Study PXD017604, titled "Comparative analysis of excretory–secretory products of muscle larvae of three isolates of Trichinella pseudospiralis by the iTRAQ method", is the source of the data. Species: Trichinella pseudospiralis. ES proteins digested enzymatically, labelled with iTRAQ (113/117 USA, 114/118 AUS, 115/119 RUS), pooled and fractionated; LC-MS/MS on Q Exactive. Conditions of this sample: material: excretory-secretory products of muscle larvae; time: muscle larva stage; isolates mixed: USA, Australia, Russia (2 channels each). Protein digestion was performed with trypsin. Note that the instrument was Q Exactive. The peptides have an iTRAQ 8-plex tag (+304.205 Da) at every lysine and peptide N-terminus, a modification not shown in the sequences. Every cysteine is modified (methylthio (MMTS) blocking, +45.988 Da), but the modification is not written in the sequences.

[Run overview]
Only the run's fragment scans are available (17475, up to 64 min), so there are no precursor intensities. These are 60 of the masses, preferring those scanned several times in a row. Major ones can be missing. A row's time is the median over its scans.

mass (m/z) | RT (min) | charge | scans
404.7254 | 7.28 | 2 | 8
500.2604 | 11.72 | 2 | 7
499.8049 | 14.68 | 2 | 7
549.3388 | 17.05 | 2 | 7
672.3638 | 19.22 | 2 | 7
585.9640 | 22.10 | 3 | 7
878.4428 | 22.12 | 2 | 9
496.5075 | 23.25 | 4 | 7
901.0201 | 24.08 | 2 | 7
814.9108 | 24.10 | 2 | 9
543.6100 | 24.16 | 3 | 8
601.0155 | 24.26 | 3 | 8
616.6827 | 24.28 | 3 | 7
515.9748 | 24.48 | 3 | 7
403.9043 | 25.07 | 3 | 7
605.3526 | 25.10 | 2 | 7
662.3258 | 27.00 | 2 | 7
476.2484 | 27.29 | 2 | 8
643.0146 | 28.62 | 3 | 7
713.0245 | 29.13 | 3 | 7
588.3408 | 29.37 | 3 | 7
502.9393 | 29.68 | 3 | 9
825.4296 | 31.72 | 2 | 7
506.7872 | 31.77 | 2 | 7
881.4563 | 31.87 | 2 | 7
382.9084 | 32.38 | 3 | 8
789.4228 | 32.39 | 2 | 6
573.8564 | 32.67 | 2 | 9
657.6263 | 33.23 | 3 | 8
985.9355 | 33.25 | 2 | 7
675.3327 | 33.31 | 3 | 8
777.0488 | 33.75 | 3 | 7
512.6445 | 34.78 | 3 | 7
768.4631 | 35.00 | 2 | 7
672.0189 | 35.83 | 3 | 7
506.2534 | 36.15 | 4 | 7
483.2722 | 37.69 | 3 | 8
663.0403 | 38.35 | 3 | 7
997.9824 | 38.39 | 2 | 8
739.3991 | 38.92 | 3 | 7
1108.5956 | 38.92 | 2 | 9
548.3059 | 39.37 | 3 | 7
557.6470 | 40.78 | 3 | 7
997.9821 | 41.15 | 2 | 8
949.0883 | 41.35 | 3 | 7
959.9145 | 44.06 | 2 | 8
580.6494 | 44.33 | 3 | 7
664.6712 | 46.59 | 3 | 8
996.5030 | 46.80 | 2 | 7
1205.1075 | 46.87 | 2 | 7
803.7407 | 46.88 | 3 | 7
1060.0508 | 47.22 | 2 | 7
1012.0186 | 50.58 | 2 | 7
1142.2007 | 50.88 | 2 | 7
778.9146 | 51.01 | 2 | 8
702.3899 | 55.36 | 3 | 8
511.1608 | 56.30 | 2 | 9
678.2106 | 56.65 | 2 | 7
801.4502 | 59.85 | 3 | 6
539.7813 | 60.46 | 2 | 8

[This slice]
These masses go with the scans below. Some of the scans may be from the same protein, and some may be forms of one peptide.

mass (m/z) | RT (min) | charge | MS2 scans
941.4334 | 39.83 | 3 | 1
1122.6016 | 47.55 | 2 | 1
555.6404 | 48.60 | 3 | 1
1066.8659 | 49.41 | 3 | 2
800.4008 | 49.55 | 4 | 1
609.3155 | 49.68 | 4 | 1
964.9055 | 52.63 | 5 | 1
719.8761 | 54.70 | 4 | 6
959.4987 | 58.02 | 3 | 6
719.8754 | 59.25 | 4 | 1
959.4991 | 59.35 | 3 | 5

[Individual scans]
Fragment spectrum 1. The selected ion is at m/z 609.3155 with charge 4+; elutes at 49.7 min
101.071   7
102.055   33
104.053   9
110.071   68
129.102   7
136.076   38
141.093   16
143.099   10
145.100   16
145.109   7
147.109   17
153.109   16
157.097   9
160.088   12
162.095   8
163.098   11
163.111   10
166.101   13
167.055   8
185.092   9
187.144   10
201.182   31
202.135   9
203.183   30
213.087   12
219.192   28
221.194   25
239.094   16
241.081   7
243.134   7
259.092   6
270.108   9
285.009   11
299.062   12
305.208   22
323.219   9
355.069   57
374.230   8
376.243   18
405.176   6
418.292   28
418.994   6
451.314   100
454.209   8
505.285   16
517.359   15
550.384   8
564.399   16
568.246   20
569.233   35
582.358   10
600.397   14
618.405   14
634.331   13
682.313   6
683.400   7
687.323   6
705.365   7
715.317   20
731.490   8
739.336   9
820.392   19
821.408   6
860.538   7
Peak labels: 451.314 (y1); 564.399 (y2); 454.209 (b1); 569.233 (b2); 682.313 (b3); 739.336 (b4); 374.230 (y4-NH3++); 102.055 (imm(E)); 104.053 (imm(M)); 110.071 (imm(H)); 305.208 (cleaved tag)
Likeliest peptide: CDLGNEAMHVIHAEIK
Est. probability: 90%
Protein: ADP-ribose pyrophosphatase, mitochondrial (NUDT9, A0A0V1ID06)

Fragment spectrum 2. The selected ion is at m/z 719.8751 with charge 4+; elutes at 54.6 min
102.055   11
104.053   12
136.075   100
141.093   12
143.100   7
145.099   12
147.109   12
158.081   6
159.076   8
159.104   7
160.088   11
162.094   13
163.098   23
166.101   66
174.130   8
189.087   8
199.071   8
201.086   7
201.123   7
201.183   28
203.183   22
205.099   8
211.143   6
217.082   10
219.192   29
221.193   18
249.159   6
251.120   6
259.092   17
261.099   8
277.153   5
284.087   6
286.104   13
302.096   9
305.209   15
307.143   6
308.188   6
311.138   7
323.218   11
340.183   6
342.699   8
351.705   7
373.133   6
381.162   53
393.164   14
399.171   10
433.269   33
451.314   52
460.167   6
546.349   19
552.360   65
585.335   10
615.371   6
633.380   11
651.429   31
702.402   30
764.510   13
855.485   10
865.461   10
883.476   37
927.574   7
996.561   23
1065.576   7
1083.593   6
Peak labels: 451.314 (y1); 552.360 (y2); 651.429 (y3); 764.510 (y4); 927.574 (y5); 433.269 (b1); 546.349 (b2); 633.380 (b3); 883.476 (b5); 996.561 (b6); 1083.593 (b7); 615.371 (b3-H2O); 702.402 (b4-H2O); 865.461 (b5-H2O); 1065.576 (b7-H2O); 855.485 (a5); 159.076 (SA internal); 189.087 (SE-CO internal); 199.071 (SE-H2O internal); 201.086 (AE internal); 201.123 (LS internal); 217.082 (SE internal); 249.159 (YI-CO internal); 277.153 (YI internal); 284.087 (EGD-H2O internal); 302.096 (EGD internal); 311.138 (FY internal); 373.133 (AEGD internal); 102.055 (imm(E)); 104.053 (imm(M)); 136.075 (imm(Y)); 305.209 (cleaved tag)
Likeliest peptide: QLSSYISESAEGDMFYLVTK
Est. probability: 99%
Protein: ADP-ribose pyrophosphatase, mitochondrial (NUDT9, A0A0V1ID06)

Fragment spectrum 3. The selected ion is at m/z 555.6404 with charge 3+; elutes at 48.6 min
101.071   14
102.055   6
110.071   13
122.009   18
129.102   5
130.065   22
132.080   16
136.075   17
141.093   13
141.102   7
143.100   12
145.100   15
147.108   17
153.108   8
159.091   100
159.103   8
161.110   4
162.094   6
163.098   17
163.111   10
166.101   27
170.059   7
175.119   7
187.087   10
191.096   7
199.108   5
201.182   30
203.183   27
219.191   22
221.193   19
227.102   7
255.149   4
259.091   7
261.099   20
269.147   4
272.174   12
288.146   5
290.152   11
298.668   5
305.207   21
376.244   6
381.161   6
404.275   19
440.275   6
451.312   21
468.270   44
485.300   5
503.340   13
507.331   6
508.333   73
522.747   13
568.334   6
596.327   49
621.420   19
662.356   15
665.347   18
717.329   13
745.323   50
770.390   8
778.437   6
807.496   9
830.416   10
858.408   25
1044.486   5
Peak labels: 451.312 (y1); 508.333 (y2); 621.420 (y3); 807.496 (y4); 468.270 (b1); 596.327 (b2); 745.323 (b3); 858.408 (b4); 1044.486 (b5); 440.275 (a1); 568.334 (a2); 717.329 (a3); 830.416 (a4); 101.071 (imm(Q)); 136.075 (imm(Y)); 159.091 (imm(W)); 305.207 (cleaved tag)
Likeliest peptide: YQCIWIGK
Est. probability: 99%
Protein: ADP-ribose pyrophosphatase, mitochondrial (NUDT9, A0A0V1ID06)

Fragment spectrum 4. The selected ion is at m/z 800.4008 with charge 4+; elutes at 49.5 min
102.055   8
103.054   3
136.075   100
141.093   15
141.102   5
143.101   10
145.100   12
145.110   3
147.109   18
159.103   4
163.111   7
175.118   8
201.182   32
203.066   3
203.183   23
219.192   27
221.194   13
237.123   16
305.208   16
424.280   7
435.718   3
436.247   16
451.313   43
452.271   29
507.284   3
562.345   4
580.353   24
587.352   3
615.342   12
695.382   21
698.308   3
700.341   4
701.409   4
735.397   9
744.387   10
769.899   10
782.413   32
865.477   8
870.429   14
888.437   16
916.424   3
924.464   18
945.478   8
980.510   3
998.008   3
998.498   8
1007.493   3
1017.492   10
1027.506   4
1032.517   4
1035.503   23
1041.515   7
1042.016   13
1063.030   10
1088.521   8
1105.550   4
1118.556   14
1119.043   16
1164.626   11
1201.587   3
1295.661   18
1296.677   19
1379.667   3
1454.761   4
Peak labels: 451.313 (y1); 580.353 (y2); 695.382 (y3); 782.413 (y4); 945.478 (y5); 615.342 (b2); 744.387 (b3); 888.437 (b5); 1035.503 (b6); 769.899 (b10++); 924.464 (b13++); 998.008 (b14++); 1041.515 (b15++); 562.345 (y2-H2O); 870.429 (b5-H2O); 1017.492 (b6-H2O); 1032.517 (b15-H2O++); 1118.556 (b17-H2O++); 1119.043 (b17-NH3++); 424.280 (a1); 587.352 (a2); 203.066 (SN[+0.9840] internal); 102.055 (imm(E)); 136.075 (imm(Y)); 1042.016 (b15++ 13C)
Likeliest peptide: FYEGSFIAYRPPDFSATYSN[+0.9840]EK
Est. probability: 99%
Protein: ADP-ribose pyrophosphatase, mitochondrial (NUDT9, A0A0V1ID06)

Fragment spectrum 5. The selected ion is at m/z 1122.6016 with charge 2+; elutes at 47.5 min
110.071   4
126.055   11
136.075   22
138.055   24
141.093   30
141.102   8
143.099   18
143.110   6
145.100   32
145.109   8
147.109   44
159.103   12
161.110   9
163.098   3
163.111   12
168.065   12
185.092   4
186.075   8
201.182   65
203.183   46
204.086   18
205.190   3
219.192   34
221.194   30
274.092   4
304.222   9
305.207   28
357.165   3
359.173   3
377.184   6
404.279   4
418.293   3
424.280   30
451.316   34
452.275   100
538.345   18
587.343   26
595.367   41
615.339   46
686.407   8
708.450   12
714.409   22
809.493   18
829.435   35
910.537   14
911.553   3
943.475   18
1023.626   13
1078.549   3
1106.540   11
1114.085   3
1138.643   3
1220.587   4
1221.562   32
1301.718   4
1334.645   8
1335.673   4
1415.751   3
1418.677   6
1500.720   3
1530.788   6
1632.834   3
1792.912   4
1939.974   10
Peak labels: 451.316 (y1); 538.345 (y2); 595.367 (y3); 708.450 (y4); 809.493 (y5); 910.537 (y6); 1023.626 (y7); 1138.643 (y8); 1301.718 (y9); 1415.751 (y10); 1530.788 (y11); 1792.912 (y13); 452.275 (b1); 615.339 (b2); 714.409 (b3); 829.435 (b4); 943.475 (b5); 1106.540 (b6); 1221.562 (b7); 1334.645 (b8); 1418.677 (b9-NH3); 424.280 (a1); 587.343 (a2); 686.407 (a3); 1078.549 (a6); 1114.085 (prec-NH3++); 136.075 (imm(Y))
Likeliest peptide: FYVDNYDLTTLGSK
Est. probability: 99%
Protein: ADP-ribose pyrophosphatase, mitochondrial (NUDT9, A0A0V1ID06)

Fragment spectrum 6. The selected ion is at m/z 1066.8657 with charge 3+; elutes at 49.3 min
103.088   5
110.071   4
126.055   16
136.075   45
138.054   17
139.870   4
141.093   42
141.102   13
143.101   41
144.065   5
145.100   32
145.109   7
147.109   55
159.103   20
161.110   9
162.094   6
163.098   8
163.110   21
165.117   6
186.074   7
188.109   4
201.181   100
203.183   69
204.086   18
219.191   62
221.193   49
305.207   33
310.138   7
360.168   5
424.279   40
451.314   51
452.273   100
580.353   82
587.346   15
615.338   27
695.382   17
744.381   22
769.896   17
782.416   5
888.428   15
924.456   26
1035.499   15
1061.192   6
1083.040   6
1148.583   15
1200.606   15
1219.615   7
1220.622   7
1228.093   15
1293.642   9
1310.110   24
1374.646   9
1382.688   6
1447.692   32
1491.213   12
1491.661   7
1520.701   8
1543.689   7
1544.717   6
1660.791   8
The same neutral mass as scan 4, in a different charge state and at about the same time. Recurring here: scan 4's b5, b6, b10++, b13++, y1, y2, y3 and y4.
Peak labels: 451.314 (y1); 580.353 (y2); 695.382 (y3); 782.416 (y4); 1660.791 (y12); 1228.093 (y19++); 452.273 (b1); 615.338 (b2); 744.381 (b3); 888.428 (b5); 1035.499 (b6); 1148.583 (b7); 1219.615 (b8); 1382.688 (b9); 769.896 (b10++); 924.456 (b13++); 1310.110 (b20++); 1374.646 (b21++); 424.279 (a1); 587.346 (a2); 1061.192 (prec-NH3+++); 310.138 (PPD internal); 136.075 (imm(Y)); 1220.622 (b8 13C)
Likeliest peptide: FYEGSFIAYRPPDFSATYSN[+0.9840]EK
Est. probability: 99%
Protein: ADP-ribose pyrophosphatase, mitochondrial (NUDT9, A0A0V1ID06)

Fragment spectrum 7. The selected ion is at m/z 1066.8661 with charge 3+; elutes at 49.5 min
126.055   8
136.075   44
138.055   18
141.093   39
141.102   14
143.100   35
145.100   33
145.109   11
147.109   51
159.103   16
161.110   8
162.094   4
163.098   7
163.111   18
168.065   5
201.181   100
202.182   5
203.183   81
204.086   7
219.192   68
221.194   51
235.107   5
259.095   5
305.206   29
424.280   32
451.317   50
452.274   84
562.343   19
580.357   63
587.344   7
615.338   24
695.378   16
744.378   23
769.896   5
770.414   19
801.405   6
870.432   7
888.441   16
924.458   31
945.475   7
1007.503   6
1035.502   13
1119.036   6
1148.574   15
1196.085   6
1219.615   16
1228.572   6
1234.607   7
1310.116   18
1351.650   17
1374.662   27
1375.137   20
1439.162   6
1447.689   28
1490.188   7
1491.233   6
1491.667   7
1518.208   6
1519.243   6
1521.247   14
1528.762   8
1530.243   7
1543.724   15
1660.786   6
The same precursor as scan 6 and at about the same time. Shared peaks include that scan's b10++, b13++, b20++, b21++, y1, y2, y3 and y12.
Peak labels: 451.317 (y1); 580.357 (y2); 695.378 (y3); 945.475 (y5); 1351.650 (y9); 1660.786 (y12); 452.274 (b1); 615.338 (b2); 744.378 (b3); 801.405 (b4); 888.441 (b5); 1035.502 (b6); 1148.574 (b7); 1219.615 (b8); 769.896 (b10++); 924.458 (b13++); 1310.116 (b20++); 1374.662 (b21++); 562.343 (y2-H2O); 870.432 (b5-H2O); 1119.036 (b17-NH3++); 424.280 (a1); 587.344 (a2); 1007.503 (a6); 235.107 (SF internal); 136.075 (imm(Y))
Likeliest peptide: FYEGSFIAYRPPDFSATYSN[+0.9840]EK
Est. probability: 99%
Protein: ADP-ribose pyrophosphatase, mitochondrial (NUDT9, A0A0V1ID06)

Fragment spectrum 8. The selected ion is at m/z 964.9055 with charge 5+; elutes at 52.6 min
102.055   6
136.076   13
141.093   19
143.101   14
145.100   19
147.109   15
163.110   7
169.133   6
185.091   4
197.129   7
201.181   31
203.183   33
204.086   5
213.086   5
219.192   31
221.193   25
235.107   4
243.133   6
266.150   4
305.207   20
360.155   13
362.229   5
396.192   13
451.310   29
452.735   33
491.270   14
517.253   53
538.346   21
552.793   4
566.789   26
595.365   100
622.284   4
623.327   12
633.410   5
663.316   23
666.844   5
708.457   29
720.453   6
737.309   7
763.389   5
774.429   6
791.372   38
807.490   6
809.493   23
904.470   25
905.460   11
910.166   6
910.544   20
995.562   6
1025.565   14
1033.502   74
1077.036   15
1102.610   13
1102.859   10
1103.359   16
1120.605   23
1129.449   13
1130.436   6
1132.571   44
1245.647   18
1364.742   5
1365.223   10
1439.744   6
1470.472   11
Against scan 5, the neutral mass is about 2576.30 Da heavier. The peaks in common include that scan's y1, y2, y3, y4, y5 and y6.
Peak labels: 451.310 (y1); 538.346 (y2); 595.365 (y3); 708.457 (y4); 809.493 (y5); 910.544 (y6); 362.229 (b1); 491.270 (b2); 663.316 (b4); 791.372 (b5); 904.470 (b6); 1033.502 (b7); 1132.571 (b8); 1245.647 (b9); 1120.605 (b16++); 235.107 (SF internal); 243.133 (LE internal); 720.453 (SSLK internal); 102.055 (imm(E)); 136.076 (imm(Y)); 305.207 (cleaved tag)
Likeliest peptide: GEGDQLEVLSTSSSLKPVSFPNFYVDNYDLTTLGSK
Est. probability: 90%
Protein: ADP-ribose pyrophosphatase, mitochondrial (NUDT9, A0A0V1ID06)

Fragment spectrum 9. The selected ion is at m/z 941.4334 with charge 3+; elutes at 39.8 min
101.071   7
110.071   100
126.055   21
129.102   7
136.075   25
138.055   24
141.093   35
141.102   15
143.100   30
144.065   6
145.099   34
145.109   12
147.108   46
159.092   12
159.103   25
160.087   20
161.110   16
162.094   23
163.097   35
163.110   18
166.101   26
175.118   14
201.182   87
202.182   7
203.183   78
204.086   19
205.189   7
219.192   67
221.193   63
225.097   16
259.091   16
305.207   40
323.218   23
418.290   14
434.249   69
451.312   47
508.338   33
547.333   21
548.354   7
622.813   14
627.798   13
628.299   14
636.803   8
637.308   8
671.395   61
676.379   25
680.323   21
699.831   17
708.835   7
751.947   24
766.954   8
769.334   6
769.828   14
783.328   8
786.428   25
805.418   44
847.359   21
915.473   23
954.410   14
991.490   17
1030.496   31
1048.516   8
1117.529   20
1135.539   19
Peak labels: 451.312 (y1); 508.338 (y2); 671.395 (y3); 786.428 (y4); 915.473 (y5); 1030.496 (y6); 434.249 (b1); 547.333 (b2); 676.379 (b3); 805.418 (b4); 991.490 (b5); 1048.516 (b6); 1135.539 (b7); 636.803 (b8++); 680.323 (b9++); 708.835 (b10++); 783.328 (b11++); 847.359 (b12++); 954.410 (b14++); 1117.529 (b7-H2O); 627.798 (b8-H2O++); 699.831 (b10-H2O++); 225.097 (SH internal); 259.091 (EE internal); 101.071 (imm(Q)); 110.071 (imm(H)); 136.075 (imm(Y)); 159.092 (imm(W)); 305.207 (cleaved tag); 628.299 (b8-H2O++ 13C); 637.308 (b8++ 13C)
Likeliest peptide: EIEEWGSHSGCQVN[+0.9840]EN[+0.9840]YGK
Est. probability: 98%
Protein: ADP-ribose pyrophosphatase, mitochondrial (NUDT9, A0A0V1ID06)

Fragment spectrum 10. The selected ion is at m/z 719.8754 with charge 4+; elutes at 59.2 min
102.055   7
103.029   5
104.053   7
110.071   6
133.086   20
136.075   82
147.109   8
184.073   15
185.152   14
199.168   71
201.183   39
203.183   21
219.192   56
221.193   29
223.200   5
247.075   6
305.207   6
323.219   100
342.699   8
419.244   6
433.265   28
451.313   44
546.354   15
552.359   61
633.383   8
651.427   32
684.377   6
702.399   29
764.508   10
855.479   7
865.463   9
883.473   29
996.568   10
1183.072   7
Same precursor as scan 2, but 5 min later. Shared peaks include that scan's b2, b3, b5, b6, y1, y2, y3 and y4.
Peak labels: 451.313 (y1); 552.359 (y2); 651.427 (y3); 764.508 (y4); 433.265 (b1); 546.354 (b2); 633.383 (b3); 883.473 (b5); 996.568 (b6); 702.399 (b4-H2O); 865.463 (b5-H2O); 855.479 (a5); 102.055 (imm(E)); 104.053 (imm(M)); 136.075 (imm(Y)); 305.207 (cleaved tag)
Likeliest peptide: QLSSYISESAEGDMFYLVTK
Est. probability: 90%
Protein: ADP-ribose pyrophosphatase, mitochondrial (NUDT9, A0A0V1ID06)

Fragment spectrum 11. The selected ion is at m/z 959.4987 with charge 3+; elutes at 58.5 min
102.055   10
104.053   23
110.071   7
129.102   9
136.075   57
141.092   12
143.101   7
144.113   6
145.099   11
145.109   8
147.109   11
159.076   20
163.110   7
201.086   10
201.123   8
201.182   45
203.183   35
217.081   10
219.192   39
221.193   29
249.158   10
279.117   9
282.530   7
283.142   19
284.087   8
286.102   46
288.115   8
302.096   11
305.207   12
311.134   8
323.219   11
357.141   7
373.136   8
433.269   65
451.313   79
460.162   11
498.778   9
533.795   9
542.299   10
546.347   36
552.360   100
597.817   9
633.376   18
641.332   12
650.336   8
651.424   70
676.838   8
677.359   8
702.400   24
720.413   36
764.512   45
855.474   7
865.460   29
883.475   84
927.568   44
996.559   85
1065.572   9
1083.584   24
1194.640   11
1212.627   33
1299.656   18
The same neutral mass as scan 10, at another charge. The peaks in common include scan 10's b2, b3, b5, b6, y1, y2, y3 and y4.
Peak labels: 451.313 (y1); 552.360 (y2); 651.424 (y3); 764.512 (y4); 927.568 (y5); 433.269 (b1); 546.347 (b2); 633.376 (b3); 720.413 (b4); 883.475 (b5); 996.559 (b6); 1083.584 (b7); 1212.627 (b8); 1299.656 (b9); 702.400 (b4-H2O); 865.460 (b5-H2O); 1065.572 (b7-H2O); 855.474 (a5); 159.076 (SA internal); 201.086 (AE internal); 201.123 (LS internal); 217.081 (SE internal); 283.142 (FY-CO internal); 284.087 (EGD-H2O internal); 288.115 (ESA internal); 302.096 (EGD internal); 311.134 (FY internal); 102.055 (imm(E)); 104.053 (imm(M)); 136.075 (imm(Y)); 305.207 (cleaved tag)
Likeliest peptide: QLSSYISESAEGDMFYLVTK
Est. probability: 99%
Protein: ADP-ribose pyrophosphatase, mitochondrial (NUDT9, A0A0V1ID06)

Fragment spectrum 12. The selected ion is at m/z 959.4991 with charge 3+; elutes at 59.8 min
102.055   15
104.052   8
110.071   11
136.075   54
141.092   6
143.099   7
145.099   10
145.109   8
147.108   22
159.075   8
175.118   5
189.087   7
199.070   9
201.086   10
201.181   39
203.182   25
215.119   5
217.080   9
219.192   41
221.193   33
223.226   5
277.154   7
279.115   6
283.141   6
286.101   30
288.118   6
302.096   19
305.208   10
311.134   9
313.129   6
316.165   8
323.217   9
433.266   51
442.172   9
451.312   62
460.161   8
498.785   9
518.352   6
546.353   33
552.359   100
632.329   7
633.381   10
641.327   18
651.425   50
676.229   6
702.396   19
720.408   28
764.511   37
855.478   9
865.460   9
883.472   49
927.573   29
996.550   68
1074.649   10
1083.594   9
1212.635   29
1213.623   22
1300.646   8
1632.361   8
Same precursor as scan 11. Recurring here: scan 11's b6, b7, b8, y1, y2, y3, y4 and y5.
Peak labels: 451.312 (y1); 552.359 (y2); 651.425 (y3); 764.511 (y4); 927.573 (y5); 1074.649 (y6); 433.266 (b1); 546.353 (b2); 633.381 (b3); 720.408 (b4); 883.472 (b5); 996.550 (b6); 1083.594 (b7); 1212.635 (b8); 702.396 (b4-H2O); 865.460 (b5-H2O); 518.352 (a2); 855.478 (a5); 159.075 (SA internal); 199.070 (SE-H2O internal); 201.086 (AE internal); 217.080 (SE internal); 277.154 (YI internal); 279.115 (MF internal); 283.141 (FY-CO internal); 288.118 (ESA internal); 302.096 (EGD internal); 311.134 (FY internal); 442.172 (MFY internal); 102.055 (imm(E)); 104.052 (imm(M)); 136.075 (imm(Y)); 305.208 (cleaved tag)
Likeliest peptide: QLSSYISESAEGDMFYLVTK
Est. probability: 99%
Protein: ADP-ribose pyrophosphatase, mitochondrial (NUDT9, A0A0V1ID06)

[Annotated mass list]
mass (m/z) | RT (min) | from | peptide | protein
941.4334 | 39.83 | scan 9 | EIEEWGSHSGCQVN[+0.9840]EN[+0.9840]YGK | NUDT9
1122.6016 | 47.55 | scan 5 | FYVDNYDLTTLGSK | NUDT9
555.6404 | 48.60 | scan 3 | YQCIWIGK | NUDT9
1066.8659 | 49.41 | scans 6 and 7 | FYEGSFIAYRPPDFSATYSN[+0.9840]EK | NUDT9
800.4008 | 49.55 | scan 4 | FYEGSFIAYRPPDFSATYSN[+0.9840]EK | NUDT9
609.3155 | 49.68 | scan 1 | CDLGNEAMHVIHAEIK | NUDT9
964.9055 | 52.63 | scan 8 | GEGDQLEVLSTSSSLKPVSFPNFYVDNYDLTTLGSK | NUDT9
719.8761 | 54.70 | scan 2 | QLSSYISESAEGDMFYLVTK | NUDT9
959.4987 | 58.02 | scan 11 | QLSSYISESAEGDMFYLVTK | NUDT9
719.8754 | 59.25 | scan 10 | QLSSYISESAEGDMFYLVTK | NUDT9
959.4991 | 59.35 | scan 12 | QLSSYISESAEGDMFYLVTK | NUDT9

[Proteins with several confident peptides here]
- Scans 1, 2, 3, 4, 5, 6, 7, 8, 9, 10, 11 and 12: 7 peptides of ADP-ribose pyrophosphatase, mitochondrial (NUDT9, A0A0V1ID06). These scans cover residues 89-108, 115-130, 138-164, 225-246 and 315-350 of its 529 residues.